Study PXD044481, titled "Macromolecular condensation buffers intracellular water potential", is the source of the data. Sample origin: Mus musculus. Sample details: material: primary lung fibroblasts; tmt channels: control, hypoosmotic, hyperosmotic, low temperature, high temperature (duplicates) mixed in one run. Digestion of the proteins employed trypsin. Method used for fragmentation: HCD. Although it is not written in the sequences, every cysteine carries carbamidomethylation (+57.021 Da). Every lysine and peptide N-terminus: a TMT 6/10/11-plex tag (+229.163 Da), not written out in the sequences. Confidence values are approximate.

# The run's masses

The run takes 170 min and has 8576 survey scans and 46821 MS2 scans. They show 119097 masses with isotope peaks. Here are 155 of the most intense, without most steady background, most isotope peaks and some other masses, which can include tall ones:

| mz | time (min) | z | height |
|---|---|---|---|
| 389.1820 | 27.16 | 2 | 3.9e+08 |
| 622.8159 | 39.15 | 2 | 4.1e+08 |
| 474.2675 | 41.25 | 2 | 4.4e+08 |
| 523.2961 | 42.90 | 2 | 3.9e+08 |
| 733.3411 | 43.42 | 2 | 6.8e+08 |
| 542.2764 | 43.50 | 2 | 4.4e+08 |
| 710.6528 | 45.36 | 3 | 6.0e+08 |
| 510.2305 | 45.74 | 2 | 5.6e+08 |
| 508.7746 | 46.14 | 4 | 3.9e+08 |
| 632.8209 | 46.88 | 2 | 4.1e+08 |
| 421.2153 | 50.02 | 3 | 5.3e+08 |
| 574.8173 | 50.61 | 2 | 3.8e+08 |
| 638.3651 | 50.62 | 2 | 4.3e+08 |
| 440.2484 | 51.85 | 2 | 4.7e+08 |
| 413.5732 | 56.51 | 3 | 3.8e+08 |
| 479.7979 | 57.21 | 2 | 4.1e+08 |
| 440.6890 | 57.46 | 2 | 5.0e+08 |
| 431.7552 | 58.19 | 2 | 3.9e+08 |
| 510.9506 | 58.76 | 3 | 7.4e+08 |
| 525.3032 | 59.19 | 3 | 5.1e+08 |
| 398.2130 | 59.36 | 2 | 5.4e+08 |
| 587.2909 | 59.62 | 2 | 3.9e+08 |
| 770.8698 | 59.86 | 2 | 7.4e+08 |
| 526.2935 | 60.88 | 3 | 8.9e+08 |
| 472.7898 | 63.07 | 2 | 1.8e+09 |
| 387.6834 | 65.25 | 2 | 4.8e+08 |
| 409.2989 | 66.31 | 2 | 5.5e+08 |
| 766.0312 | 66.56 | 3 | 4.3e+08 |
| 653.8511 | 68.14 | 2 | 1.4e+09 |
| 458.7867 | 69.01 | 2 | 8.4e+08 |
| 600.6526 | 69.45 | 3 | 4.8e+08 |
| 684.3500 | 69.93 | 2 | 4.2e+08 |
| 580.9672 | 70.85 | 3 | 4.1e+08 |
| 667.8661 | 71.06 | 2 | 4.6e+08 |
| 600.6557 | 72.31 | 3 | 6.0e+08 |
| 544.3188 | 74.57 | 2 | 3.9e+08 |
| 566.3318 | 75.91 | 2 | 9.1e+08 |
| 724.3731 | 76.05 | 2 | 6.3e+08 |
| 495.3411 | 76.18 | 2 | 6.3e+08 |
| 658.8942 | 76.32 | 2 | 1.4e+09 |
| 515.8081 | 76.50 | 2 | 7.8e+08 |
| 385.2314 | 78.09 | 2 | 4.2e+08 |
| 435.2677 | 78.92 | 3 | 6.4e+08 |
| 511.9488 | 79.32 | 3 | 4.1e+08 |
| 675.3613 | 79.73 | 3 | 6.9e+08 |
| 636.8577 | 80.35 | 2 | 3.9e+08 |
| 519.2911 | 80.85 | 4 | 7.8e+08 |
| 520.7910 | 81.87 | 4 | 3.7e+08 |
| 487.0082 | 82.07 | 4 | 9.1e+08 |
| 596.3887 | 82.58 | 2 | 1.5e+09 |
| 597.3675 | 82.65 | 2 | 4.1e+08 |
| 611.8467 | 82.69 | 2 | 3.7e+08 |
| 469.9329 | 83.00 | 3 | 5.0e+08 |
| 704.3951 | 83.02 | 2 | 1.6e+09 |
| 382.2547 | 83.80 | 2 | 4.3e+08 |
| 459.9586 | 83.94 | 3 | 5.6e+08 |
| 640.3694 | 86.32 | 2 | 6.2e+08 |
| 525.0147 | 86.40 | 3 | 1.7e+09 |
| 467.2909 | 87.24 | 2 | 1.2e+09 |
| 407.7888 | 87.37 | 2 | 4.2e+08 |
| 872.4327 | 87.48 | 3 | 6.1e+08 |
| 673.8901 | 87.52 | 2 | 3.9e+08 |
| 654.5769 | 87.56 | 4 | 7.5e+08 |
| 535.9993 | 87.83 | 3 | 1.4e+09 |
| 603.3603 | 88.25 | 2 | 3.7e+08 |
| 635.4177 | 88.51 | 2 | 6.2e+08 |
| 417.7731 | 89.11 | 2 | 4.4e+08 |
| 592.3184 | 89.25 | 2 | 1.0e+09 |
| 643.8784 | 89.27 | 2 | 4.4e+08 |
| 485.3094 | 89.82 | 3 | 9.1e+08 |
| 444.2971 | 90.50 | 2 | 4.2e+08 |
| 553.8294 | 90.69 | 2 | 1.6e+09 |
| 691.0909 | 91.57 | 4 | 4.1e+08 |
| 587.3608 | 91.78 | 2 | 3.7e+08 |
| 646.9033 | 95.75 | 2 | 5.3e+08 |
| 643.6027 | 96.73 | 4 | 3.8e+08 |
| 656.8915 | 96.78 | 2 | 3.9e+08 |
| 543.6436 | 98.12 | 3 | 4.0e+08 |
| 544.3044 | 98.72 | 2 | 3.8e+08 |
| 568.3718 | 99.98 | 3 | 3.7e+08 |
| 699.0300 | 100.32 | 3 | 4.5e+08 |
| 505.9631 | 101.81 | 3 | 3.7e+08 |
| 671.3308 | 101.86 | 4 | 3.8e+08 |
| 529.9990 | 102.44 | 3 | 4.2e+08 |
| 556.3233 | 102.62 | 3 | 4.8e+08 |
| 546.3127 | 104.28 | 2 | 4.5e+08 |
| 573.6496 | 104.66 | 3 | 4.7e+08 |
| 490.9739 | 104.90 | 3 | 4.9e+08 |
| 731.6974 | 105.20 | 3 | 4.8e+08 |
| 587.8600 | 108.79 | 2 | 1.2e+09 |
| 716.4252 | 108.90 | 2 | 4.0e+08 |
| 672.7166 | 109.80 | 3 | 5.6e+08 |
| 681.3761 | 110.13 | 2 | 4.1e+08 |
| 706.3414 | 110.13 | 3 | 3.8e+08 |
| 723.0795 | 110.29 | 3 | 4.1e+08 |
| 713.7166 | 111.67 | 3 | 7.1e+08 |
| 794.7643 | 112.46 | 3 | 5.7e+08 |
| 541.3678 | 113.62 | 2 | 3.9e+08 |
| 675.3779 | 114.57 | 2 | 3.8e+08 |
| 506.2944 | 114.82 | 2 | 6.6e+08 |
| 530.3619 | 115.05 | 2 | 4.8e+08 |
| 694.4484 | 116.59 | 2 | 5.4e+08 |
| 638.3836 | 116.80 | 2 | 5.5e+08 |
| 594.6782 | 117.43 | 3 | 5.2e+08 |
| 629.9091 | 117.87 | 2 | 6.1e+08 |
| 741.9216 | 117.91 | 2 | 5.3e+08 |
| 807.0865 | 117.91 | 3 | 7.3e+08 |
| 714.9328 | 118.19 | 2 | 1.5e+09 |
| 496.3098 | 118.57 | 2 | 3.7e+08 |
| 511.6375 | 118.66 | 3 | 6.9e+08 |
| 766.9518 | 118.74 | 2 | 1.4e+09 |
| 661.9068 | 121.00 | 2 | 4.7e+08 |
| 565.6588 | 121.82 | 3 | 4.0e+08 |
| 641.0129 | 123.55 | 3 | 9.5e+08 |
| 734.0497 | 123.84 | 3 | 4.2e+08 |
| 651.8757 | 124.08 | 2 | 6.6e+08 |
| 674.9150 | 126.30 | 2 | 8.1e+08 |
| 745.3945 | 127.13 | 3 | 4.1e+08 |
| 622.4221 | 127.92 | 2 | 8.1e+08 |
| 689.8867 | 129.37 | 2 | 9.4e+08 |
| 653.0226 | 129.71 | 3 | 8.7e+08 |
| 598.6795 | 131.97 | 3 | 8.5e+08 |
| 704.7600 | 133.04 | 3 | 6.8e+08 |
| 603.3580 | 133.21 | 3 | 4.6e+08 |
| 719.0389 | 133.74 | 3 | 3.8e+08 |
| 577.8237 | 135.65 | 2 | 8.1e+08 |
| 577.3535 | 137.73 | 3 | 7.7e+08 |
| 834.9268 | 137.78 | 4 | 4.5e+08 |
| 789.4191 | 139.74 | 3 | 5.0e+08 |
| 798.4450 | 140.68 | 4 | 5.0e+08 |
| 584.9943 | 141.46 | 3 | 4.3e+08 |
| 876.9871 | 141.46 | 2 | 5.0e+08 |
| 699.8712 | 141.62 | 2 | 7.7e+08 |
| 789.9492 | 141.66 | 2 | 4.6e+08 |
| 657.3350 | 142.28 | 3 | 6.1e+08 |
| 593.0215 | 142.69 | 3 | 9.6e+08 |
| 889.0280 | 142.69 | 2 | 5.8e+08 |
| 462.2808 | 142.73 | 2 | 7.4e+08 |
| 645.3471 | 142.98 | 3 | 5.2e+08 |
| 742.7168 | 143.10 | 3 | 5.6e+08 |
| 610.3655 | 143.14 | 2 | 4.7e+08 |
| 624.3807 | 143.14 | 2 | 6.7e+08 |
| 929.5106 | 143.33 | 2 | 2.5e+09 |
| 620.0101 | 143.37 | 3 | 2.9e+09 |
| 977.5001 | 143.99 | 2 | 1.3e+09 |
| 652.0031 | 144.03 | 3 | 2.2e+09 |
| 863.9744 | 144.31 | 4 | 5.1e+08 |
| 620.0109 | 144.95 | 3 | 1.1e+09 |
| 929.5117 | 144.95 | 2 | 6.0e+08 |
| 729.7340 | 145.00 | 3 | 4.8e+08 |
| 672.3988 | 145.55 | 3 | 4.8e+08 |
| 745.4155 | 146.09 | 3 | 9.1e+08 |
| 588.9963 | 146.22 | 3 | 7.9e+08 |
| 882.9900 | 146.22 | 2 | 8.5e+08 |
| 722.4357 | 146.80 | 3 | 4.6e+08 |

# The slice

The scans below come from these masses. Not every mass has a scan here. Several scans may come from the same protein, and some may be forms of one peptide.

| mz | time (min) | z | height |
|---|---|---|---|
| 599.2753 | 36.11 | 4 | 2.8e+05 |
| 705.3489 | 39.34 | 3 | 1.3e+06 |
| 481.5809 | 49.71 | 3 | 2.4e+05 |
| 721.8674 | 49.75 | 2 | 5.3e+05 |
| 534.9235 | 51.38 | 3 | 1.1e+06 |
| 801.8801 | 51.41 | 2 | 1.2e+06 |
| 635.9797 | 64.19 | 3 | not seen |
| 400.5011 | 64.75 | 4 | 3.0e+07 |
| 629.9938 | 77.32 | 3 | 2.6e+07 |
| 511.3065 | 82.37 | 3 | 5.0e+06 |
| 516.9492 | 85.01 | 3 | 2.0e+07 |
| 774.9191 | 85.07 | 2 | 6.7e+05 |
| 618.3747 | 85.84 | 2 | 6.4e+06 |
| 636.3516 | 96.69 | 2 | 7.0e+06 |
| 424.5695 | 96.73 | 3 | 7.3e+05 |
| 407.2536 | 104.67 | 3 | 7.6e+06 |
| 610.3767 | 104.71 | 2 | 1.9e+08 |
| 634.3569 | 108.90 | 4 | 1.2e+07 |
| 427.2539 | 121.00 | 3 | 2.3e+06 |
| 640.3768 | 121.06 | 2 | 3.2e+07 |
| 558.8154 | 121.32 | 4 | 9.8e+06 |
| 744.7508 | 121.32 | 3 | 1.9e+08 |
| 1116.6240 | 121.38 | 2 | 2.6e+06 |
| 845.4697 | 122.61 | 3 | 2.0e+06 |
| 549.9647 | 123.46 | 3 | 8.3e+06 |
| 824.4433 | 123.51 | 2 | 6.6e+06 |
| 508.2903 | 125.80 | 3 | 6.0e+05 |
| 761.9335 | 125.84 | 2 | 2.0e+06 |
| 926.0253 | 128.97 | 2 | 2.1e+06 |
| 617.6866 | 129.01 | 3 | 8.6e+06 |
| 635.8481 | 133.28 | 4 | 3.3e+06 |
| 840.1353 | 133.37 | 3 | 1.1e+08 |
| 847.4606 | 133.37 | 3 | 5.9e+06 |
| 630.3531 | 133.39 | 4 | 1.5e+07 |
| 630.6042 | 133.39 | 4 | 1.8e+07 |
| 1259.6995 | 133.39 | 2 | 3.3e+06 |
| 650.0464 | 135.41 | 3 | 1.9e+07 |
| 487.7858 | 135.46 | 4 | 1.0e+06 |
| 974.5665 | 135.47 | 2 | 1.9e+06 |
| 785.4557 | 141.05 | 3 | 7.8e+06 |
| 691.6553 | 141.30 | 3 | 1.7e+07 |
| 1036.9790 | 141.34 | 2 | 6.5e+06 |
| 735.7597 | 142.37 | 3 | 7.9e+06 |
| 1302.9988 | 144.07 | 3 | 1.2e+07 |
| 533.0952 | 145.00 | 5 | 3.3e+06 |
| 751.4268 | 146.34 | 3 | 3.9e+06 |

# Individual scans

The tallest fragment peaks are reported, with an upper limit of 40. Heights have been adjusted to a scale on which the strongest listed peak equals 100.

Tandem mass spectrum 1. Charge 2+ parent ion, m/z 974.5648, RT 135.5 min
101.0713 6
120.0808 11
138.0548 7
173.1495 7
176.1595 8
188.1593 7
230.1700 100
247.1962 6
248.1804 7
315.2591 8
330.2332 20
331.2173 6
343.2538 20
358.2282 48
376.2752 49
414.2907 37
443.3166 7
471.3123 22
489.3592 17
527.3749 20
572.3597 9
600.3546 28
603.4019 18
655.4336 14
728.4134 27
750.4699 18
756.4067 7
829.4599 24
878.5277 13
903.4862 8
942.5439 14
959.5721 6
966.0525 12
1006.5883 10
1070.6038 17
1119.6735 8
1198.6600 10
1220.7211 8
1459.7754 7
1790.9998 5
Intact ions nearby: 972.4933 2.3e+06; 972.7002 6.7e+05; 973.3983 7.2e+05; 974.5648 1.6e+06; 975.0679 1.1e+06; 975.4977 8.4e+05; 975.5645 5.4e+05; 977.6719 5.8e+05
Potential peptides:
  QLEQTLQQFNIK | 99%
Matched peaks:
101.0713	immonium Q
120.0808	immonium F
230.1700	intact tag
330.2332	a1
358.2282	b1
376.2752	y1
443.3166	a2
471.3123	b2
489.3592	y2
572.3597	a3
600.3546	b3
603.4019	y3
728.4134	b4
750.4699	y4
829.4599	b5
878.5277	y5
942.5439	b6
966.0525	prec-NH3^2
1006.5883	y6
1070.6038	b7
1119.6735	y7
1198.6600	b8
1220.7211	y8
1459.7754	b10

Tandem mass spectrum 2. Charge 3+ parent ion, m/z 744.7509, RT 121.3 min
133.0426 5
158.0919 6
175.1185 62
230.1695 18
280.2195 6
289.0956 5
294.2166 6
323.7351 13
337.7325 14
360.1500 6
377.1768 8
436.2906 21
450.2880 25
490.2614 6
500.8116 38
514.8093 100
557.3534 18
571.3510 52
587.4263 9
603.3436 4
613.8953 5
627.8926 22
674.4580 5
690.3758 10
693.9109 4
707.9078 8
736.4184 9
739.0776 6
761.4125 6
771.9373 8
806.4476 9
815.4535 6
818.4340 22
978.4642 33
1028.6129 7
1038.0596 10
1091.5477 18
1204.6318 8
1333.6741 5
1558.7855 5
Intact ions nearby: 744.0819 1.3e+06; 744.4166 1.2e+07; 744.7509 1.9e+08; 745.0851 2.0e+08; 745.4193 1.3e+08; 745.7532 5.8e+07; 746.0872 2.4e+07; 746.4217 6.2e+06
Potential peptides:
  KSPQELLCGASLISDR | 99%
Matched peaks:
133.0426	immonium C(cam)
158.0919	y1-NH3
175.1185	y1
230.1695	intact tag
289.0956	int. CGA
294.2166	b1^2
337.7325	b2^2
360.1500	y3-NH3
377.1768	y3
450.2880	b4^2
490.2614	y4
514.8093	b5^2
571.3510	b6^2
587.4263	b1
603.3436	y5
627.8926	b7^2
674.4580	b2
690.3758	y6
707.9078	b8^2
736.4184	b9^2
739.0776	prec-NH3^3
761.4125	y7
771.9373	b10^2
806.4476	b11-H2O^2
815.4535	b11^2
818.4340	y8
978.4642	y9
1028.6129	b5
1091.5477	y10
1204.6318	y11
1333.6741	y12
1558.7855	y14

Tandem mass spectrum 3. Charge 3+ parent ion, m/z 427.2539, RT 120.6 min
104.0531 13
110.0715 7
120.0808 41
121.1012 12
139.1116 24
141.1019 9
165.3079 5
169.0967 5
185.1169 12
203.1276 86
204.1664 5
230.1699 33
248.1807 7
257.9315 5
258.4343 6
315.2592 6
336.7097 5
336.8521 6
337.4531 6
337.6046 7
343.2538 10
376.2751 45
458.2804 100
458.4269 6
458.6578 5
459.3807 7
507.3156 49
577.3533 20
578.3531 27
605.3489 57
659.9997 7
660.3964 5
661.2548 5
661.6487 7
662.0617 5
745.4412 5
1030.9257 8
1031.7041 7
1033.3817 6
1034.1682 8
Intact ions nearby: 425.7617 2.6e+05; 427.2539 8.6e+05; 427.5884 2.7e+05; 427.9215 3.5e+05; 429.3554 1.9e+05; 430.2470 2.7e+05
Potential peptides:
  LDFPAMK | 99%
Matched peaks:
104.0531	immonium M
120.0808	immonium F
141.1019	int. PA-CO
169.0967	int. PA
230.1699	intact tag
315.2592	a1
343.2538	b1
376.2751	y1
458.2804	b2
507.3156	y2
577.3533	a3
578.3531	y3
605.3489	b3

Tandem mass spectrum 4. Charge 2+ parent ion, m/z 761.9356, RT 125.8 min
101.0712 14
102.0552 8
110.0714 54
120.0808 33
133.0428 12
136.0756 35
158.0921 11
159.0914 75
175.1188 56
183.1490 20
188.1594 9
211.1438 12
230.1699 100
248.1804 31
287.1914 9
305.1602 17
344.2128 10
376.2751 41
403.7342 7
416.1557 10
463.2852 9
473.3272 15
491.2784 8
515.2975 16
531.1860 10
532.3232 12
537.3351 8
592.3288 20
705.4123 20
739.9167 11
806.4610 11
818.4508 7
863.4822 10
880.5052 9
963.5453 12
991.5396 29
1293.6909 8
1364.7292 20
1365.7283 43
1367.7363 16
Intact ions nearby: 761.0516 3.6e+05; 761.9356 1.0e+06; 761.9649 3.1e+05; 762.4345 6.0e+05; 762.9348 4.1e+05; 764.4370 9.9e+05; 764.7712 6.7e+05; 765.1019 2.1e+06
Potential peptides:
  GGFTLTGQPIFR | 99%
Matched peaks:
101.0712	immonium Q
120.0808	immonium F
158.0921	y1-NH3
175.1188	y1
230.1699	intact tag
287.1914	b1
305.1602	y2-NH3
344.2128	b2
463.2852	a3
491.2784	b3
515.2975	y4-NH3
532.3232	y4
592.3288	b4
705.4123	b5
806.4610	b6
818.4508	y7
863.4822	b7
963.5453	a8
991.5396	b8

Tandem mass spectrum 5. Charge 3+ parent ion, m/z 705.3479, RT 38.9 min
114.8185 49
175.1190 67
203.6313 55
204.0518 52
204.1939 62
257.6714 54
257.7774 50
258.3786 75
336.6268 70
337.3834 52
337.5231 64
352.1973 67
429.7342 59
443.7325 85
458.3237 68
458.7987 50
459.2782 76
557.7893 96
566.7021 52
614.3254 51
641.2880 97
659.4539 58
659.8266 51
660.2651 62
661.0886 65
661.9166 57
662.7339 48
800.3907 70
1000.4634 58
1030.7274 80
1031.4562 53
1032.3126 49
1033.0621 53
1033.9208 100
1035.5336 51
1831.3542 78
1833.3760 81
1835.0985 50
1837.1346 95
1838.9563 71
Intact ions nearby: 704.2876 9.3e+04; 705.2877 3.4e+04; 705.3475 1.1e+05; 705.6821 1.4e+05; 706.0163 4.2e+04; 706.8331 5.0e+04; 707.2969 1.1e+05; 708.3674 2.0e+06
Potential peptides:
  RDQEQVEAEGESSAPPR | 90%
Matched peaks:
175.1190	y1
352.1973	y3-NH3
443.7325	b5^2
557.7893	b7^2
614.3254	y6
800.3907	y8
1000.4634	y10

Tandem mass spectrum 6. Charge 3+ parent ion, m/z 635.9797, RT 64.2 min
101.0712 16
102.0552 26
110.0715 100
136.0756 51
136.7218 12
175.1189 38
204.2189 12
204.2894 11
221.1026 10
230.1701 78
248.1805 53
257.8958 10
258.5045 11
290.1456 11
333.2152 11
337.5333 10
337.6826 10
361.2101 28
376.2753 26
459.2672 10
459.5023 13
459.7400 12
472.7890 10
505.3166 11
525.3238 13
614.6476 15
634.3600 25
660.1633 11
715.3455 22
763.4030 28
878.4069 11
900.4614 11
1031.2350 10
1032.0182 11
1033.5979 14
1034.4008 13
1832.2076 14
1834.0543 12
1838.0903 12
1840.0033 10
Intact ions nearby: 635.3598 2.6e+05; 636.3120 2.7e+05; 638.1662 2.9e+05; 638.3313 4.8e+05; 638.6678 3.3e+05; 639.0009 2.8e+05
Potential peptides:
  MPPCYQHEEEK | 99%
Matched peaks:
101.0712	immonium Q
102.0552	immonium E
110.0715	immonium H
136.0756	immonium Y
230.1701	intact tag
333.2152	a1
361.2101	b1
376.2753	y1
505.3166	y2
634.3600	y3
715.3455	b4
763.4030	y4
878.4069	b5
900.4614	y5

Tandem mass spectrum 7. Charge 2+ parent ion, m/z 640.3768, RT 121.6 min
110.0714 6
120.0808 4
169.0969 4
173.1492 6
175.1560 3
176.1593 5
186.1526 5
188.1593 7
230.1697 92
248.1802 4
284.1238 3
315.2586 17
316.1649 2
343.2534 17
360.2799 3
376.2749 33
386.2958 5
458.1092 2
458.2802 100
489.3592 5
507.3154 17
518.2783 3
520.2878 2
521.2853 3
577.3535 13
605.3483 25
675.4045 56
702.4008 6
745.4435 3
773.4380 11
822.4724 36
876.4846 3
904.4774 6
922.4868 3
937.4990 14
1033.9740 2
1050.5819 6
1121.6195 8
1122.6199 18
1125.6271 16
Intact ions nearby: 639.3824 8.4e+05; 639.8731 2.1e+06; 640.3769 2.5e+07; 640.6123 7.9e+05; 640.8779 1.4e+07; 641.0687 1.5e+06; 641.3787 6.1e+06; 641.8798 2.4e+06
The same neutral mass as scan 3, in a different charge state. Recurring here: scan 3's b1, b2, b3, y1 and y2.
Potential peptides:
  LDFPAMK | 99%
Matched peaks:
120.0808	immonium F
169.0969	int. PA
230.1697	intact tag
315.2586	a1
316.1649	int. FPA
343.2534	b1
376.2749	y1
458.2802	b2
507.3154	y2
577.3535	a3
605.3483	b3
675.4045	y4
702.4008	b4
745.4435	a5
773.4380	b5
822.4724	y5
876.4846	a6
904.4774	b6
937.4990	y6

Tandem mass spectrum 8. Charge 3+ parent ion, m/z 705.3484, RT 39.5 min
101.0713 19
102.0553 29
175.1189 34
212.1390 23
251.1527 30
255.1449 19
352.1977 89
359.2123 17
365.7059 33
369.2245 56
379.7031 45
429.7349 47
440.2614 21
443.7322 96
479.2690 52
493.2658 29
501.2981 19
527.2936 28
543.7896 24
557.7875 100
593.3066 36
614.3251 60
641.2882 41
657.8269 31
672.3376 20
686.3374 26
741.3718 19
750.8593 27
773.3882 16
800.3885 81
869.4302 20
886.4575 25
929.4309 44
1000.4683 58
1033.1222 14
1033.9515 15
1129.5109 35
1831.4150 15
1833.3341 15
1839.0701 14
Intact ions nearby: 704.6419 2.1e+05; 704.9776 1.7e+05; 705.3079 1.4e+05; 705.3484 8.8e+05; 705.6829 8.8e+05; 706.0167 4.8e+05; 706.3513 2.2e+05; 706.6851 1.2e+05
Same precursor as scan 5. Shared peaks include scan 5's b5^2, b7^2, y1, y6, y8 and y10.
Potential peptides:
  RDQEQVEAEGESSAPPR | 99%
Matched peaks:
101.0713	immonium Q
102.0553	immonium E
175.1189	y1
251.1527	b2^2
255.1449	y2-NH3
352.1977	y3-NH3
369.2245	y3
379.7031	b4^2
440.2614	y4
443.7322	b5^2
493.2658	b6^2
501.2981	b2
527.2936	y5
557.7875	b7^2
593.3066	b8^2
614.3251	y6
657.8269	b9^2
686.3374	b10^2
741.3718	b4-NH3
750.8593	b11^2
800.3885	y8
869.4302	b5-NH3
886.4575	b5
929.4309	y9
1000.4683	y10
1129.5109	y11

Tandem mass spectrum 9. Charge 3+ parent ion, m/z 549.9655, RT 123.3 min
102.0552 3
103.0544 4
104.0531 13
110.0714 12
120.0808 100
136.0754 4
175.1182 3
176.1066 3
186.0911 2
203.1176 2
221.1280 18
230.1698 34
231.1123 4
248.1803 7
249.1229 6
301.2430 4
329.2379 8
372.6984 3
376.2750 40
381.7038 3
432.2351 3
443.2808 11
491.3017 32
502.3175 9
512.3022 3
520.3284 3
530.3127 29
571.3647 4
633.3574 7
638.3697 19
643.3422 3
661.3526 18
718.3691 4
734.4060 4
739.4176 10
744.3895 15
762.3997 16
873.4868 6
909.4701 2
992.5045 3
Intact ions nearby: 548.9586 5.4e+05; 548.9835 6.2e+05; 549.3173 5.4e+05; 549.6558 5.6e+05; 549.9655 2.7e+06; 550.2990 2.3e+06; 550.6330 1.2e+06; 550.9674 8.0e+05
Potential peptides:
  VNSMTFTFDK | 99%
Matched peaks:
104.0531	immonium M
120.0808	immonium F
221.1280	int. TF-CO
230.1698	intact tag
231.1123	int. TF-H2O
249.1229	int. TF
301.2430	a1
329.2379	b1
376.2750	y1
443.2808	b2
491.3017	y2
502.3175	a3
512.3022	b3-H2O
530.3127	b3
633.3574	a4
638.3697	y3
643.3422	b4-H2O
661.3526	b4
734.4060	a5
739.4176	y4
744.3895	b5-H2O
762.3997	b5
909.4701	b6
992.5045	b7-H2O

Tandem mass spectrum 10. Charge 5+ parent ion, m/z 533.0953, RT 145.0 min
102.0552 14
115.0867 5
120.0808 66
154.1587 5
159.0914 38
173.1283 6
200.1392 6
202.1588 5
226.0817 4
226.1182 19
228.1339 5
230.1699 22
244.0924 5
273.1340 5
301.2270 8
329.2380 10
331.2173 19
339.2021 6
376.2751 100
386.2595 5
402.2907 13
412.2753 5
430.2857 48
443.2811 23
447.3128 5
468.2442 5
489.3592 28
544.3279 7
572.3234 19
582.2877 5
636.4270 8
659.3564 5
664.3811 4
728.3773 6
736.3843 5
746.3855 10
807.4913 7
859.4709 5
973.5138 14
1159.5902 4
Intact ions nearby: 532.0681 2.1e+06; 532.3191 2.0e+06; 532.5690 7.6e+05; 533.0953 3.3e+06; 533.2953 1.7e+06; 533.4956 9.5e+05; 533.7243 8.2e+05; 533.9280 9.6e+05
Potential peptides:
  VNESSLNWPQLENIGNFIK isolated at M+1 | 98%
Matched peaks:
102.0552	immonium E
120.0808	immonium F
159.0914	immonium W
200.1392	int. LN-CO
226.0817	int. NE-H2O
226.1182	int. PQ
228.1339	int. LN
230.1699	intact tag
244.0924	int. NE
329.2380	b1
339.2021	int. PQL
376.2751	y1
443.2811	b2
468.2442	int. PQLE
489.3592	y2
544.3279	a3
572.3234	b3
582.2877	int. PQLEN
636.4270	y3
659.3564	b4
728.3773	b5-H2O
746.3855	b5
807.4913	y5
859.4709	b6
973.5138	b7
1159.5902	b8

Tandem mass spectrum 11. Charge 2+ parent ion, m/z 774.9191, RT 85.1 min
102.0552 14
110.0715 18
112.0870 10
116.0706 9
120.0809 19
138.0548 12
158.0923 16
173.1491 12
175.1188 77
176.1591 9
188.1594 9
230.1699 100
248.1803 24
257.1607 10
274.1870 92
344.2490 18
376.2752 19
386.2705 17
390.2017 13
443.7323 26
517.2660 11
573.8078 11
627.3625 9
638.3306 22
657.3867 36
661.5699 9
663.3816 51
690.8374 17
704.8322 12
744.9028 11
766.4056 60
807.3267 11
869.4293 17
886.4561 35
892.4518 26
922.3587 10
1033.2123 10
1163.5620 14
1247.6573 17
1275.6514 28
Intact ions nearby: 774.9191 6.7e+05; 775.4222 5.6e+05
Potential peptides:
  RVGDNDFLEVR | 99%
Matched peaks:
102.0552	immonium E
112.0870	immonium R-NH3
120.0809	immonium F
158.0923	y1-NH3
175.1188	y1
230.1699	intact tag
257.1607	y2-NH3
274.1870	y2
386.2705	b1
390.2017	int. FLE
443.7323	b6^2
517.2660	b7^2
573.8078	b8^2
638.3306	b9^2
657.3867	b4
663.3816	y5
766.4056	prec-NH3^2
869.4293	b6-NH3
886.4561	b6
892.4518	y7
1163.5620	y10
1247.6573	a9
1275.6514	b9

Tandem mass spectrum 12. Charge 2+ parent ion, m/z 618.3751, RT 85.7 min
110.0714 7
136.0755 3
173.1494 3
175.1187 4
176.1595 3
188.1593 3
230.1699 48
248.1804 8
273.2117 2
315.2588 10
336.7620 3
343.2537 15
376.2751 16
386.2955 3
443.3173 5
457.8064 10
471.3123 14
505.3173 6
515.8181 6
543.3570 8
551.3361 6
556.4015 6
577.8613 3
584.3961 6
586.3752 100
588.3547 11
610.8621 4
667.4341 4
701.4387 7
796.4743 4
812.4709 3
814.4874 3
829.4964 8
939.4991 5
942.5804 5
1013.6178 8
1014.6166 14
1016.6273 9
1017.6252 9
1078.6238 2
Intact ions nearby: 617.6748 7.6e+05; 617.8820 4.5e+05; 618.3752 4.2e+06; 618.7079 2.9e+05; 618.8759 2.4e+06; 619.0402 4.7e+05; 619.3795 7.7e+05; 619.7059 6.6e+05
Potential peptides:
  AGLLM(+15.99)EK | 90%
Matched peaks:
230.1699	intact tag
273.2117	a1
376.2751	y1
443.3173	a3
471.3123	b3
505.3173	y2
556.4015	a4
584.3961	b4
586.3752	prec-CH4SO^2
588.3547	y3-CH4SO
667.4341	b5-CH4SO
701.4387	y4-CH4SO
796.4743	b6-CH4SO

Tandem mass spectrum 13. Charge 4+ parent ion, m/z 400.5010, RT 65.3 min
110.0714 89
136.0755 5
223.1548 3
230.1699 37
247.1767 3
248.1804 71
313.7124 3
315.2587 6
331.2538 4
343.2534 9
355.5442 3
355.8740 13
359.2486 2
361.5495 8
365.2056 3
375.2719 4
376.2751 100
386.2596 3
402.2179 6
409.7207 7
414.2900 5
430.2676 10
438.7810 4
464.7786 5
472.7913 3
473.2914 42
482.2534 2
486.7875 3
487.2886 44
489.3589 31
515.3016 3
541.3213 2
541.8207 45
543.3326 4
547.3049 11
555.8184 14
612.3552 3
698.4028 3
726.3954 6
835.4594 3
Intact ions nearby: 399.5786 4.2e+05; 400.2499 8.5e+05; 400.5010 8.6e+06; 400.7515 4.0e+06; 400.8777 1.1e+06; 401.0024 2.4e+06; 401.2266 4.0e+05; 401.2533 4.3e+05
Potential peptides:
  SKPSDHIK | 50%
  QEEKHLK | 20%
  something unlisted | 30%
Different peptides fit this precursor.
Matched peaks for the first candidate:
110.0714	immonium H
230.1699	intact tag
313.7124	y3^2
359.2486	y1-NH3
376.2751	y1
386.2596	b3^2
487.2886	b5^2
489.3589	y2
547.3049	b6-NH3^2
555.8184	b6^2
612.3552	b7^2

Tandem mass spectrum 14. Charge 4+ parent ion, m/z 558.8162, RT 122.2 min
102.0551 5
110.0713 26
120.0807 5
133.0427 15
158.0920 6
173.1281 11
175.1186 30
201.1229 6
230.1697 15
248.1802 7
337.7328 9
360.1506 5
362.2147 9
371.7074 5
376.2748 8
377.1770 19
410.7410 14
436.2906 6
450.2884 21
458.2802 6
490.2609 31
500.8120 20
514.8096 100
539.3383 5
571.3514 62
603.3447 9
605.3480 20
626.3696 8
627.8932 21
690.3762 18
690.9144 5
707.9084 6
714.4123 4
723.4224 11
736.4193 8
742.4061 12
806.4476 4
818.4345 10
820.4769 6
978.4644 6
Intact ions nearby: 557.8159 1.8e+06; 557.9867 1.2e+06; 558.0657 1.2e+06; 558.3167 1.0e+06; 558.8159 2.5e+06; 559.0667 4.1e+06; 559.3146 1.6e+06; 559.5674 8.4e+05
Same neutral mass as scan 2, at another charge. Shared peaks include scan 2's b9^2, y1, y3, y4, y5, y6, y8 and y9.
Potential peptides:
  KSPQELLCGASLISDR | 99%
Matched peaks:
102.0551	immonium E
133.0427	immonium C(cam)
158.0920	y1-NH3
173.1281	int. SL-CO
175.1186	y1
201.1229	int. SL
230.1697	intact tag
337.7328	b2^2
360.1506	y3-NH3
377.1770	y3
450.2884	b4^2
490.2609	y4
514.8096	b5^2
571.3514	b6^2
603.3447	y5
627.8932	b7^2
690.3762	y6
707.9084	b8^2
736.4193	b9^2
806.4476	b11-H2O^2
818.4345	y8
978.4644	y9

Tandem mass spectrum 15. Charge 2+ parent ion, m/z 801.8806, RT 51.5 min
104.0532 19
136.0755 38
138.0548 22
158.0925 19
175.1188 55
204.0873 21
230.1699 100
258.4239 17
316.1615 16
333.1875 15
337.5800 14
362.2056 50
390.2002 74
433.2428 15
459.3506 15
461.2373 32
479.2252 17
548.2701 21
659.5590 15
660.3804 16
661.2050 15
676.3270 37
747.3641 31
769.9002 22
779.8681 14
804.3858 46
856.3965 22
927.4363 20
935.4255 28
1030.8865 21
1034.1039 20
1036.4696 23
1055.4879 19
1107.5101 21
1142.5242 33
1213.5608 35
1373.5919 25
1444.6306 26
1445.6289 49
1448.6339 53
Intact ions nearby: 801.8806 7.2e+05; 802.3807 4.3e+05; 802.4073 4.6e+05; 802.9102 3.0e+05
Potential peptides:
  CASQAGMTAYGTR | 99%
Matched peaks:
104.0532	immonium M
136.0755	immonium Y
158.0925	y1-NH3
175.1188	y1
230.1699	intact tag
316.1615	y3-NH3
333.1875	y3
362.2056	a1
390.2002	b1
433.2428	a2
461.2373	b2
479.2252	y4-NH3
548.2701	b3
676.3270	b4
747.3641	b5
804.3858	b6
856.3965	y8
927.4363	y9
935.4255	b7
1036.4696	b8
1055.4879	y10
1107.5101	b9
1142.5242	y11
1213.5608	y12

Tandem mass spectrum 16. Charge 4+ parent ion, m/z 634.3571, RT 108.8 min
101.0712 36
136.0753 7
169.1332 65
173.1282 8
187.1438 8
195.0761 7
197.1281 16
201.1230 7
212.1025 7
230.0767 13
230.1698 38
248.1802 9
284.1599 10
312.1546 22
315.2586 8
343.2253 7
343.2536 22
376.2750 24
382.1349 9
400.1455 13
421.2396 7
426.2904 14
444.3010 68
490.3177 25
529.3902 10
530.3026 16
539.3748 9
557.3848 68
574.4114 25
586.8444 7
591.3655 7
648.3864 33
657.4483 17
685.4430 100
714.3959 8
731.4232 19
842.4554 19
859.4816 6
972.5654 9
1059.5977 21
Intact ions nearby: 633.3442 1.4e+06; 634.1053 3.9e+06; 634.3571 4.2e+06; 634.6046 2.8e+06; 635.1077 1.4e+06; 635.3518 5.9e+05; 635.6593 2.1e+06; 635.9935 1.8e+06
Potential peptides:
  LTLQPVDNSTISLQM(+15.99)GTNK | 90%
Matched peaks:
101.0712	immonium Q
169.1332	int. PV-CO
173.1282	int. IS-CO
197.1281	int. PV
201.1230	int. IS
230.0767	int. DN
230.1698	intact tag
312.1546	int. PVD
315.2586	a1
343.2536	b1
376.2750	y1
426.2904	b2-H2O
444.3010	b2
490.3177	y2
529.3902	a3
539.3748	b3-H2O
557.3848	b3
591.3655	y3
648.3864	y4
657.4483	a4
685.4430	b4
731.4232	y5-CH4SO
859.4816	y6-CH4SO
972.5654	y7-CH4SO
1059.5977	y8-CH4SO

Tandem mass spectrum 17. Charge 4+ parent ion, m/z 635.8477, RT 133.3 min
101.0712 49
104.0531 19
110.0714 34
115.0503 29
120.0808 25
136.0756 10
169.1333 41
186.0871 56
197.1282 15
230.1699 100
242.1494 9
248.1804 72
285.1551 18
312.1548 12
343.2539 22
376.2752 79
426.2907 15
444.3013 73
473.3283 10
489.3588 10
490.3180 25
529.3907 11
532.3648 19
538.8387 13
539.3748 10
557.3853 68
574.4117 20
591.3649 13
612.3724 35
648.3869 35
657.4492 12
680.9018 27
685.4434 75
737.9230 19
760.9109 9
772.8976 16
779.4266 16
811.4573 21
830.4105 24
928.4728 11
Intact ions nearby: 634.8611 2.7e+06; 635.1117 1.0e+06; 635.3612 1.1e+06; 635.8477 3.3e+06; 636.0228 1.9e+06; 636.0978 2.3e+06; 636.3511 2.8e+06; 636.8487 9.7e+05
Against scan 16, this peptide measures about 5.96 Da heavier. Recurring here: that scan's b1, b2, b3, b4, y1, y2, y3 and y4.
Potential peptides:
  LTLQPVDNSTISLQMGTNK, carrying a sodium ion in place of a proton (+21.982 Da) at an undetermined site | 90%
Matched peaks:
101.0712	immonium Q
104.0531	immonium M
169.1333	int. PV-CO
197.1282	int. PV
230.1699	intact tag
242.1494	int. LQ
343.2539	b1
376.2752	y1
426.2907	b2-H2O
444.3013	b2
490.3180	y2
529.3907	a3
539.3748	b3-H2O
557.3853	b3
591.3649	y3
648.3869	y4
657.4492	a4
685.4434	b4
779.4266	y5
830.4105	y13^2
928.4728	y15^2

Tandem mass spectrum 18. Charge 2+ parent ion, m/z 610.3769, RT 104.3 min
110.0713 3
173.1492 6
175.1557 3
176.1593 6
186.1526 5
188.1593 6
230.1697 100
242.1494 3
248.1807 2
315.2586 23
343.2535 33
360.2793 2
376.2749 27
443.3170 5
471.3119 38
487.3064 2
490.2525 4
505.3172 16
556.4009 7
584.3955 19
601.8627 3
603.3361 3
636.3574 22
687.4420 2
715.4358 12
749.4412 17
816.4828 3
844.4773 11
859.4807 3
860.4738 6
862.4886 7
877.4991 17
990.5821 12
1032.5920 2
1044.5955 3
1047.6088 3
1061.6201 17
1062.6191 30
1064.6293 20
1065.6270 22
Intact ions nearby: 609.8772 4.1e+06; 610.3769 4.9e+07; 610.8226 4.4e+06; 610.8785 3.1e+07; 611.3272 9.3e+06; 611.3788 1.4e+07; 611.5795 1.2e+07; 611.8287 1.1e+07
Compared with scan 12, the neutral mass is about 16.00 Da lighter. Shared peaks include that scan's b3, b4, y1 and y2.
Potential peptides:
  AGLLMEK | 90%
Matched peaks:
230.1697	intact tag
376.2749	y1
443.3170	a3
471.3119	b3
487.3064	y2-H2O
505.3172	y2
556.4009	a4
584.3955	b4
601.8627	prec-NH3^2
636.3574	y3
687.4420	a5
715.4358	b5
749.4412	y4
816.4828	a6
844.4773	b6

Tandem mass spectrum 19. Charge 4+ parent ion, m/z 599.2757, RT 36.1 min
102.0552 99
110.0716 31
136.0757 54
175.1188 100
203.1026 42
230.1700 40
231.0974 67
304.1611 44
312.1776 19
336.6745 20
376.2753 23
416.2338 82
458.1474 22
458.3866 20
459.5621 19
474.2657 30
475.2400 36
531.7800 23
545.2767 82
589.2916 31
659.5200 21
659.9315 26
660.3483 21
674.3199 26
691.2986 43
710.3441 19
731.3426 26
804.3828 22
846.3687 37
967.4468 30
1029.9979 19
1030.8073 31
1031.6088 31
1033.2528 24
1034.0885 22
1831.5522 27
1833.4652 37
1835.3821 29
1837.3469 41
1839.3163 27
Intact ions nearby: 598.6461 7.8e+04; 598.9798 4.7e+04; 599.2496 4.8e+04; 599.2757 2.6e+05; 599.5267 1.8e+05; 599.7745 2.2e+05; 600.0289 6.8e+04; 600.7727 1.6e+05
Potential peptides:
  ADEEGDENQDDKDYHR | 99%
Matched peaks:
102.0552	immonium E
110.0716	immonium H
136.0757	immonium Y
175.1188	y1
230.1700	intact tag
312.1776	y2
416.2338	b2
474.2657	y5^2
475.2400	y3
531.7800	y6^2
545.2767	b3
589.2916	y7^2
674.3199	b4
710.3441	y9^2
731.3426	b5
846.3687	b6

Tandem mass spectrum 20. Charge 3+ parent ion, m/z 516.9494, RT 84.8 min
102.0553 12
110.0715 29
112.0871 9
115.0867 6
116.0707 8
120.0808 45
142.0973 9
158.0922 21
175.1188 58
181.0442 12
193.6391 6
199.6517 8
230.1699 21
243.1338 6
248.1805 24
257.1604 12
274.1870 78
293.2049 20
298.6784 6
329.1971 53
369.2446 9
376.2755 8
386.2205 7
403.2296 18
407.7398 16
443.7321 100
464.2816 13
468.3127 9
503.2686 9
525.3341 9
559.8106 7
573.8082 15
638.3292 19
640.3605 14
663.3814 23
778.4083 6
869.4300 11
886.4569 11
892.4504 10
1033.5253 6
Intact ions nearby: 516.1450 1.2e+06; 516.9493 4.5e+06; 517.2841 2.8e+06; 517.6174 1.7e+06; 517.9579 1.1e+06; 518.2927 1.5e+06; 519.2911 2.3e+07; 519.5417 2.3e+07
Same neutral mass as scan 11, in a different charge state and at about the same time. Shared peaks include scan 11's b6, b6^2, b8^2, b9^2, y1, y2, y5 and y7.
Potential peptides:
  RVGDNDFLEVR | 99%
Matched peaks:
102.0553	immonium E
112.0871	immonium R-NH3
120.0808	immonium F
158.0922	y1-NH3
175.1188	y1
193.6391	b1^2
230.1699	intact tag
243.1338	int. LE
257.1604	y2-NH3
274.1870	y2
329.1971	b4^2
386.2205	b5^2
403.2296	y3
443.7321	b6^2
468.3127	b2-NH3
525.3341	b3-NH3
573.8082	b8^2
638.3292	b9^2
640.3605	b4-NH3
663.3814	y5
778.4083	y6
869.4300	b6-NH3
886.4569	b6
892.4504	y7
1033.5253	b7

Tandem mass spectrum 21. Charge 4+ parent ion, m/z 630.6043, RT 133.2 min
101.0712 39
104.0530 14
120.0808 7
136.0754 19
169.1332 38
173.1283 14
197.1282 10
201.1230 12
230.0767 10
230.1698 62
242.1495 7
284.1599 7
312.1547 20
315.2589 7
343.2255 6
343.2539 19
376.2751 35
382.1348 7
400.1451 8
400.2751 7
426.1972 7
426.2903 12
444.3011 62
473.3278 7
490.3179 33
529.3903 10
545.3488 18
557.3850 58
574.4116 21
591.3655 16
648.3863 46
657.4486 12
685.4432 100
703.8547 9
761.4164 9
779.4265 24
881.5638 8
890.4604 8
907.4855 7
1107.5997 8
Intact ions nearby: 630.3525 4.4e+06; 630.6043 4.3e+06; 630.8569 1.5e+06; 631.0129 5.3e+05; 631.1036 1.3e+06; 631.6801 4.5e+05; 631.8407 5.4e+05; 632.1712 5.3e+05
Potential peptides:
  LTLQPVDNSTISLQMGTNK isolated at M+1 | 98%
Matched peaks:
101.0712	immonium Q
104.0530	immonium M
169.1332	int. PV-CO
173.1283	int. IS-CO
197.1282	int. PV
201.1230	int. IS
230.0767	int. DN
230.1698	intact tag
242.1495	int. LQ
312.1547	int. PVD
315.2589	a1
343.2539	b1
376.2751	y1
426.1972	int. PVDN
426.2903	b2-H2O
444.3011	b2
490.3179	y2
529.3903	a3
557.3850	b3
591.3655	y3
648.3863	y4
657.4486	a4
685.4432	b4
761.4164	y5-H2O
779.4265	y5
881.5638	b6
890.4604	y6-NH3
907.4855	y6
1107.5997	y8

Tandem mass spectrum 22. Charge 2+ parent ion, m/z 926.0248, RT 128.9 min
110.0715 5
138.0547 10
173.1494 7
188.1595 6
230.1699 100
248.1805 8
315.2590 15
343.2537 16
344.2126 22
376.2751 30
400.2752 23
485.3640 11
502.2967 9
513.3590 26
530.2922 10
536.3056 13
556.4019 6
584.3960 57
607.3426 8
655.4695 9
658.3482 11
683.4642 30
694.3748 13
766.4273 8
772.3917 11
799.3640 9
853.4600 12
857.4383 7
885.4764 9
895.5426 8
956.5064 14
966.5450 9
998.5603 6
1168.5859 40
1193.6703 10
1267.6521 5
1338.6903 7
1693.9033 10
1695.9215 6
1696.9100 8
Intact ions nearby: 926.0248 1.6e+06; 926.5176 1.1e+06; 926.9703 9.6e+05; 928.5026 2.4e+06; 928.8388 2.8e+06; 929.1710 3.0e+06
Potential peptides:
  IGIAVPDVYSACK | 99%
Matched peaks:
230.1699	intact tag
315.2590	a1
343.2537	b1
376.2751	y1
400.2752	b2
485.3640	a3
513.3590	b3
536.3056	y2
556.4019	a4
584.3960	b4
607.3426	y3
655.4695	a5
683.4642	b5
694.3748	y4
857.4383	y5
895.5426	b7
956.5064	y6
1168.5859	y8
1267.6521	y9
1338.6903	y10

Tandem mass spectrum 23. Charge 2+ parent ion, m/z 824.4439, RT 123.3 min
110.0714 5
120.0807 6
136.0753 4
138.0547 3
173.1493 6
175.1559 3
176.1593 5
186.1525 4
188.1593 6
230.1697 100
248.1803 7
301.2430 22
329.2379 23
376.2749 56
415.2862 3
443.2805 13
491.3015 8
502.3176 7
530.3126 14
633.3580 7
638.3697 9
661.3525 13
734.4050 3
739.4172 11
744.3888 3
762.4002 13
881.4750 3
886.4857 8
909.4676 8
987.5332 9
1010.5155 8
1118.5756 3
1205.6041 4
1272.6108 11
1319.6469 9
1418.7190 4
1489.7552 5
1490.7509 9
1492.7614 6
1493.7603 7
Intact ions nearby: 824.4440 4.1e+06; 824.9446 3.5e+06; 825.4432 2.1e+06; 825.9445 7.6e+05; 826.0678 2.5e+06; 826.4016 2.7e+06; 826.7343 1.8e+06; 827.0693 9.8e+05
The same neutral mass as scan 9, in a different charge state and at about the same time. Shared peaks include scan 9's b3, b4, b5, b6, y1, y2, y3 and y4.
Potential peptides:
  VNSMTFTFDK | 99%
Matched peaks:
120.0807	immonium F
230.1697	intact tag
301.2430	a1
329.2379	b1
376.2749	y1
415.2862	a2
443.2805	b2
491.3015	y2
502.3176	a3
530.3126	b3
633.3580	a4
638.3697	y3
661.3525	b4
734.4050	a5
739.4172	y4
744.3888	b5-H2O
762.4002	b5
881.4750	a6
886.4857	y5
909.4676	b6
987.5332	y6
1010.5155	b7
1118.5756	y7
1205.6041	y8
1272.6108	b9
1319.6469	y9

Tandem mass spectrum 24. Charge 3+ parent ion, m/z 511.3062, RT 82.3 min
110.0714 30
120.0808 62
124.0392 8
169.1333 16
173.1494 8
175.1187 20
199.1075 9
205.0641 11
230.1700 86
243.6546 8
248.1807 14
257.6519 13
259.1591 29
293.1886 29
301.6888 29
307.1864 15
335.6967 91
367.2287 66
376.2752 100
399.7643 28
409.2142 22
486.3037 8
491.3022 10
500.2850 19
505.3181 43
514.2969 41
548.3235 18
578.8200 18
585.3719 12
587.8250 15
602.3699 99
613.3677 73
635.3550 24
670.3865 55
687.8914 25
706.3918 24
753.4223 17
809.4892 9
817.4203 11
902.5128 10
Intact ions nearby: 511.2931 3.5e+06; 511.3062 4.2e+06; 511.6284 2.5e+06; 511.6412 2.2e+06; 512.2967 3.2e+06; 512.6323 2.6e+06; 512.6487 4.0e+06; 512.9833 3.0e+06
Potential peptides:
  MRLPVASGDK | 99%
Matched peaks:
230.1700	intact tag
259.1591	b2^2
307.1864	b3-NH3^2
376.2752	y1
491.3022	y2
500.2850	b2-NH3
548.3235	y3
578.8200	b9^2
613.3677	b3-NH3
635.3550	y4
706.3918	y5
809.4892	b5-NH3
902.5128	y7

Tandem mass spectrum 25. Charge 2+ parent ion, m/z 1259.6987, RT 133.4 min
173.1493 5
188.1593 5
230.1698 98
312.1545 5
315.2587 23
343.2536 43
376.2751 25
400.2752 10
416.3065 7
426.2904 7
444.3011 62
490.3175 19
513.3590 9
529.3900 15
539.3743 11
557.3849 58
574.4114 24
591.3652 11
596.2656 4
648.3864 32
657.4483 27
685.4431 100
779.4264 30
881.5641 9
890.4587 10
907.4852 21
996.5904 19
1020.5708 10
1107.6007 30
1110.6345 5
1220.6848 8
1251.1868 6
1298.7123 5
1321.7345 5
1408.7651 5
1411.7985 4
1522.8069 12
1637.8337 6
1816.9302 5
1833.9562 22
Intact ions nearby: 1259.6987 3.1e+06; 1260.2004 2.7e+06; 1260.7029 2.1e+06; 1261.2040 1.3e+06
Against scan 16, the neutral mass is about 16.02 Da lighter. Shared peaks include scan 16's b1, b2, b3, b4, y1, y2, y3 and y4.
Potential peptides:
  LTLQPVDNSTISLQMGTNK | 99%
Matched peaks:
230.1698	intact tag
312.1545	int. PVD
315.2587	a1
343.2536	b1
376.2751	y1
416.3065	a2
426.2904	b2-H2O
444.3011	b2
490.3175	y2
529.3900	a3
539.3743	b3-H2O
557.3849	b3
591.3652	y3
648.3864	y4
657.4483	a4
685.4431	b4
779.4264	y5
881.5641	b6
890.4587	y6-NH3
907.4852	y6
996.5904	b7
1020.5708	y7
1107.6007	y8
1110.6345	b8
1220.6848	y9
1251.1868	prec-NH3^2
1298.7123	b10
1321.7345	y10
1408.7651	y11
1411.7985	b11
1522.8069	y12
1637.8337	y13
1816.9302	y15-NH3
1833.9562	y15

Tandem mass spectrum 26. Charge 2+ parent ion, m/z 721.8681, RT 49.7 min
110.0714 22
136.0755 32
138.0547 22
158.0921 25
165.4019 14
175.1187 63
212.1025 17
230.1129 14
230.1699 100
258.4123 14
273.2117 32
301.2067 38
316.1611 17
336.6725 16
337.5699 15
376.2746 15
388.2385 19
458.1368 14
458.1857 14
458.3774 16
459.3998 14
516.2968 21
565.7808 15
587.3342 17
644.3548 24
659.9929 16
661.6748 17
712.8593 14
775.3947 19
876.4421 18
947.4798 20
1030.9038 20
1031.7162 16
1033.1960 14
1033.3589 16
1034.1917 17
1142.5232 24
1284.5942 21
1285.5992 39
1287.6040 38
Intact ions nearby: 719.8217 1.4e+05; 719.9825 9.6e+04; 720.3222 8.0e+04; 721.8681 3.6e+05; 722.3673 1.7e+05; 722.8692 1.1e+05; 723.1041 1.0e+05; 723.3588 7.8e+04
Compared with scan 15, the neutral mass is about 160.02 Da lighter. Shared peaks include scan 15's y1 and y11. Shifted by that mass: that scan's b2 to 301.2067 (b1 here), b3 to 388.2385 (b2 here), b4 to 516.2968 (b3 here), b5 to 587.3342 (b4 here), b6 to 644.3548 (b5 here).
Potential peptides:
  ASQAGMTAYGTR | 99%
Matched peaks:
136.0755	immonium Y
158.0921	y1-NH3
175.1187	y1
230.1699	intact tag
273.2117	a1
301.2067	b1
316.1611	y3-NH3
388.2385	b2
516.2968	b3
587.3342	b4
644.3548	b5
712.8593	prec-H2O^2
775.3947	b6
876.4421	b7
947.4798	b8
1142.5232	y11

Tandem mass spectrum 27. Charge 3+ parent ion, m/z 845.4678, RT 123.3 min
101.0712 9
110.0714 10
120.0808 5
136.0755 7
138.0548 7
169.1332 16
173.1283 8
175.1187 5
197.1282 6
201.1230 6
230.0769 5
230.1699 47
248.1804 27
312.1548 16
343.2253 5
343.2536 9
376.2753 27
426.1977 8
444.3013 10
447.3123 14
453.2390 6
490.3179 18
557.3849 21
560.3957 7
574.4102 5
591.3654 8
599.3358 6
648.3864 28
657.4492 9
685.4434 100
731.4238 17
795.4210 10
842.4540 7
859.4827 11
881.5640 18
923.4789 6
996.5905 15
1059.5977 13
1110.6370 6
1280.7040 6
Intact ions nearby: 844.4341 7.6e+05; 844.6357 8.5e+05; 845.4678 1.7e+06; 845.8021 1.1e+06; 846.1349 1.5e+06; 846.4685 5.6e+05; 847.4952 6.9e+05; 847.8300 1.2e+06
The same neutral mass as scan 16, in a different charge state, but 14 min later. The peaks in common include scan 16's b1, b2, b3, b4, y1, y2, y3 and y4.
Potential peptides:
  LTLQPVDNSTISLQM(+15.99)GTNK | 99%
Matched peaks:
101.0712	immonium Q
169.1332	int. PV-CO
173.1283	int. IS-CO
197.1282	int. PV
201.1230	int. IS
230.0769	int. DN
230.1699	intact tag
312.1548	int. PVD
343.2536	b1
376.2753	y1
426.1977	int. PVDN
444.3013	b2
453.2390	y6-H2O^2
490.3179	y2
557.3849	b3
591.3654	y3
648.3864	y4
657.4492	a4
685.4434	b4
731.4238	y5-CH4SO
795.4210	y5
859.4827	y6-CH4SO
881.5640	b6
923.4789	y6
996.5905	b7
1059.5977	y8-CH4SO
1110.6370	b8
1280.7040	b10-H2O

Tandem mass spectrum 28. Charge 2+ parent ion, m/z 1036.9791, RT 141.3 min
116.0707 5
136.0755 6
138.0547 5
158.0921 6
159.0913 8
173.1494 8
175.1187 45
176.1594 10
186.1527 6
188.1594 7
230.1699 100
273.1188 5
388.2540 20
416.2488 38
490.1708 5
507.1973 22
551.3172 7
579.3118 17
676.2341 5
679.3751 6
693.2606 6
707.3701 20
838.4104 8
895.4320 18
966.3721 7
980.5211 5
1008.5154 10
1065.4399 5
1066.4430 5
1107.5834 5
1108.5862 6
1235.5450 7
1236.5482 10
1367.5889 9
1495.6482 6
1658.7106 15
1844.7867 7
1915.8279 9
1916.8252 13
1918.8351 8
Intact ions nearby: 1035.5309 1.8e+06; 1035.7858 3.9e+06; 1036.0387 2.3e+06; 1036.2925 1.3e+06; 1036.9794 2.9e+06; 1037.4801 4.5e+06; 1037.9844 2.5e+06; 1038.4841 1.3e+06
Potential peptides:
  WYQMGIVSWGEGCDR | 99%
Matched peaks:
136.0755	immonium Y
158.0921	y1-NH3
159.0913	immonium W
175.1187	y1
230.1699	intact tag
273.1188	y2-NH3
388.2540	a1
416.2488	b1
490.1708	y4-NH3
507.1973	y4
551.3172	a2
579.3118	b2
676.2341	y6-NH3
679.3751	a3
693.2606	y6
707.3701	b3
838.4104	b4
895.4320	b5
966.3721	y8
980.5211	a6
1008.5154	b6
1065.4399	y9
1066.4430	y9 iso1
1107.5834	b7
1108.5862	b7 iso1
1235.5450	y11
1236.5482	y11 iso1

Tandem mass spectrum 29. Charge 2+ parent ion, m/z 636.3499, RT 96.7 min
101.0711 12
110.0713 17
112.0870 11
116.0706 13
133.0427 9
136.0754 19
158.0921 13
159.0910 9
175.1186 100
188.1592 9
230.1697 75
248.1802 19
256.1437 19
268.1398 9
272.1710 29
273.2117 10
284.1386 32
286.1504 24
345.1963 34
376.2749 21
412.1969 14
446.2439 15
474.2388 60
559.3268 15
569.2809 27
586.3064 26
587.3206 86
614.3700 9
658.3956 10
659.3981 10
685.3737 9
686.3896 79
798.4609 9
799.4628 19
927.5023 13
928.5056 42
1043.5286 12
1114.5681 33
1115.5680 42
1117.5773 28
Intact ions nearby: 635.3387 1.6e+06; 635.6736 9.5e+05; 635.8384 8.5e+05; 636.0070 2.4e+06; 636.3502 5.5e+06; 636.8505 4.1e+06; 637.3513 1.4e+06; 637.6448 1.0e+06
Potential peptides:
  DEIVPWQR | 99%
Matched peaks:
101.0711	immonium Q
112.0870	immonium R-NH3
158.0921	y1-NH3
159.0910	immonium W
175.1186	y1
230.1697	intact tag
256.1437	int. PW-CO
284.1386	int. PW
286.1504	y2-NH3
345.1963	b1
412.1969	int. PWQ
446.2439	a2
474.2388	b2
559.3268	a3
569.2809	y4-NH3
586.3064	y4
587.3206	b3
658.3956	a4
685.3737	y5
686.3896	b4
798.4609	y6
927.5023	y7

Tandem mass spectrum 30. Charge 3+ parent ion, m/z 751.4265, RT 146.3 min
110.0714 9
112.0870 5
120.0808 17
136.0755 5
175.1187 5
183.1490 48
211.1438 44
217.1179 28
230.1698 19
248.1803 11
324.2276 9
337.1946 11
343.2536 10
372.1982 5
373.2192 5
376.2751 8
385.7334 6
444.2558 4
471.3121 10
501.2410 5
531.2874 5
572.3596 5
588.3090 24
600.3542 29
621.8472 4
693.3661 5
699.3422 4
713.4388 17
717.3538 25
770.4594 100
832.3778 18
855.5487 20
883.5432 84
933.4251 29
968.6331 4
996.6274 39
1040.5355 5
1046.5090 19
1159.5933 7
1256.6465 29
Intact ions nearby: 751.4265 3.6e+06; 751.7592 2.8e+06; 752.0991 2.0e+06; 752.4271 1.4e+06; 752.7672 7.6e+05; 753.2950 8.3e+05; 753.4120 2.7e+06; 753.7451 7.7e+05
Potential peptides:
  LQELGLLPLLTDEGSARPT | 99%
Matched peaks:
112.0870	immonium R-NH3
183.1490	int. LP-CO
211.1438	int. LP
217.1179	y2
230.1698	intact tag
324.2276	int. LLP
343.2536	b1
372.1982	int. GSAR
373.2192	y3
444.2558	y4
471.3121	b2
531.2874	y5
572.3596	a3
588.3090	y6
600.3542	b3
699.3422	y7-H2O
713.4388	b4
717.3538	y7
770.4594	b5
832.3778	y8
855.5487	a6
883.5432	b6
933.4251	y9
968.6331	a7
996.6274	b7
1046.5090	y10
1159.5933	y11
1256.6465	y12

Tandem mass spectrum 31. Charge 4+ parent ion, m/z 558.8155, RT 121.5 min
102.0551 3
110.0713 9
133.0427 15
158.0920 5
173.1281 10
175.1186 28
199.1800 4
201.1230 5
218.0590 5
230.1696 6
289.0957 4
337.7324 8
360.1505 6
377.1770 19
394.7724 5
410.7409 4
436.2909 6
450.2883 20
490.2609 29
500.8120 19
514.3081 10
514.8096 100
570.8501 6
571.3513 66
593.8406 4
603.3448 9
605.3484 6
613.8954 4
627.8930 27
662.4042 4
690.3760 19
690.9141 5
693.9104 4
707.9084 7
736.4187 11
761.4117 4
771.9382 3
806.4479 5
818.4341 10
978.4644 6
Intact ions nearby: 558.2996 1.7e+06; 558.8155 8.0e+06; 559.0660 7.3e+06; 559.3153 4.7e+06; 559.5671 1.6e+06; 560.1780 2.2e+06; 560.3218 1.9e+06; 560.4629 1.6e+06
Same neutral mass as scan 2, at another charge and at about the same time. Recurring here: scan 2's y1, y3, y4, y5, y6, y7, y8 and y9.
Potential peptides:
  KSPQELLCGASLISDR | 99%
Matched peaks:
102.0551	immonium E
133.0427	immonium C(cam)
158.0920	y1-NH3
173.1281	int. SL-CO
175.1186	y1
201.1230	int. SL
218.0590	int. CG
230.1696	intact tag
289.0957	int. CGA
337.7324	b2^2
360.1505	y3-NH3
377.1770	y3
450.2883	b4^2
490.2609	y4
514.8096	b5^2
571.3513	b6^2
603.3448	y5
627.8930	b7^2
690.3760	y6
707.9084	b8^2
736.4187	b9^2
761.4117	y7
771.9382	b10^2
806.4479	b11-H2O^2
818.4341	y8
978.4644	y9

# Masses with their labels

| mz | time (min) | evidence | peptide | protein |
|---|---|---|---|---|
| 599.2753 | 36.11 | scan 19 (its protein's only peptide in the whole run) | ADEEGDENQDDKDYHR | Pcgf5 (rests on one peptide) |
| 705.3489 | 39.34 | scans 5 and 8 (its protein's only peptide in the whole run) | RDQEQVEAEGESSAPPR | Dda1 (rests on one peptide) |
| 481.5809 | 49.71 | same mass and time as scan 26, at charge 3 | ASQAGMTAYGTR | Cnn3 |
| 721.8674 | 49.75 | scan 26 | ASQAGMTAYGTR | Cnn3 |
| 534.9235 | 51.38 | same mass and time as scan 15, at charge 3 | CASQAGMTAYGTR | Cnn3 |
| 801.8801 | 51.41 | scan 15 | CASQAGMTAYGTR | Cnn3 |
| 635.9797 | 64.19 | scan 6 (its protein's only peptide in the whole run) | MPPCYQHEEEK | Alg5 (rests on one peptide) |
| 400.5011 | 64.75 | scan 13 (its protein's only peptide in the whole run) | SKPSDHIK (uncertain) | Sox14, if the peptide is right (rests on one peptide) |
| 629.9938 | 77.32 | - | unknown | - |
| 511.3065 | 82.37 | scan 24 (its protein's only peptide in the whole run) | MRLPVASGDK | Ccnt1 (rests on one peptide) |
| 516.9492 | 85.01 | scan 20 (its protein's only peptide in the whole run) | RVGDNDFLEVR | Gtpbp1 (rests on one peptide) |
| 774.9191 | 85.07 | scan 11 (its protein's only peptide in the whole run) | RVGDNDFLEVR | Gtpbp1 (rests on one peptide) |
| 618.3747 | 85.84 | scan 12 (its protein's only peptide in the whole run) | AGLLM(+15.99)EK | Muc5b (rests on one peptide) |
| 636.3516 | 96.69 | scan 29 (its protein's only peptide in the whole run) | DEIVPWQR | Abhd10 (rests on one peptide) |
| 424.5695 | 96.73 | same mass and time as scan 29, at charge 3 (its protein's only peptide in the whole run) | DEIVPWQR | Abhd10 (rests on one peptide) |
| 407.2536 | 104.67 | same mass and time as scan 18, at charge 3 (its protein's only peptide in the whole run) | AGLLMEK | Muc5b (rests on one peptide) |
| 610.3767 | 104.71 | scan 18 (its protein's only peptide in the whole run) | AGLLMEK | Muc5b (rests on one peptide) |
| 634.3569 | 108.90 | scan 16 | LTLQPVDNSTISLQM(+15.99)GTNK | Cnn3 |
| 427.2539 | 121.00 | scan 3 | LDFPAMK | Glo1 |
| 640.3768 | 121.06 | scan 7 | LDFPAMK | Glo1 |
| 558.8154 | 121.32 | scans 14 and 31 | KSPQELLCGASLISDR | F2 |
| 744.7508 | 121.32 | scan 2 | KSPQELLCGASLISDR | F2 |
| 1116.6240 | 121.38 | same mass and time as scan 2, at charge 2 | KSPQELLCGASLISDR | F2 |
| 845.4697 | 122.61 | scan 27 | LTLQPVDNSTISLQM(+15.99)GTNK | Cnn3 |
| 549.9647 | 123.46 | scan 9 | VNSMTFTFDK | Nomo1 |
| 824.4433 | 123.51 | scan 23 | VNSMTFTFDK | Nomo1 |
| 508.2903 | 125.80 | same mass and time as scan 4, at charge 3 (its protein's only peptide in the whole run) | GGFTLTGQPIFR | Slc8a1 (rests on one peptide) |
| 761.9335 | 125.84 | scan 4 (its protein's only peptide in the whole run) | GGFTLTGQPIFR | Slc8a1 (rests on one peptide) |
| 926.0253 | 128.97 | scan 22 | IGIAVPDVYSACK | Glo1 |
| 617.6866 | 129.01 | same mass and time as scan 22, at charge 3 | IGIAVPDVYSACK | Glo1 |
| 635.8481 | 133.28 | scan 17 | LTLQPVDNSTISLQMGTNK with a sodium ion in place of a proton (+21.982 Da) (unlocalised) | Cnn3 |
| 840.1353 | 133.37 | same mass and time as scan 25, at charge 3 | LTLQPVDNSTISLQMGTNK | Cnn3 |
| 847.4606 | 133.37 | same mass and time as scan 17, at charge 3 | LTLQPVDNSTISLQMGTNK, carrying a sodium ion in place of a proton (+21.982 Da) at an undetermined site | Cnn3 |
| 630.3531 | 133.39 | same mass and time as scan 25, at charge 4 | LTLQPVDNSTISLQMGTNK | Cnn3 |
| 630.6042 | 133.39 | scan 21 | LTLQPVDNSTISLQMGTNK isolated at M+1 | Cnn3 |
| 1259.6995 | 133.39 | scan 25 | LTLQPVDNSTISLQMGTNK | Cnn3 |
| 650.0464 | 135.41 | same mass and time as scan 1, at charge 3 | QLEQTLQQFNIK | Arfip2 |
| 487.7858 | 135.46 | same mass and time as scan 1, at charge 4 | QLEQTLQQFNIK | Arfip2 |
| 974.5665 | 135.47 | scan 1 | QLEQTLQQFNIK | Arfip2 |
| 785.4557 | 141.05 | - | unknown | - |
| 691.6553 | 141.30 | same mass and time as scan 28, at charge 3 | WYQMGIVSWGEGCDR | F2 |
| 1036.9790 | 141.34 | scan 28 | WYQMGIVSWGEGCDR | F2 |
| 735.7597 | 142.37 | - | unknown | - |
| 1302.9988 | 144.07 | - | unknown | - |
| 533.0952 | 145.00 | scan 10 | VNESSLNWPQLENIGNFIK isolated at M+1 | Cnn3 |
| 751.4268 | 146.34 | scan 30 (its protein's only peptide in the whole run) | LQELGLLPLLTDEGSARPT | Smug1 (rests on one peptide) |

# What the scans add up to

- Scans 2, 14, 28 and 31: 2 peptides of Prothrombin (F2, P19221). These scans cover residues 381-396 and 579-593 of its 618 residues.
- Scans 3, 7 and 22: 2 peptides of Lactoylglutathione lyase (Glo1, Q9CPU0). These scans cover residues 61-67 and 128-140 of its 184 residues.
- Scans 10, 15, 16, 17, 21, 25, 26 and 27: 4 peptides of Calponin-3 (Cnn3, Q9DAW9). These scans cover residues 73-91, 173-185 and 233-251 of its 330 residues.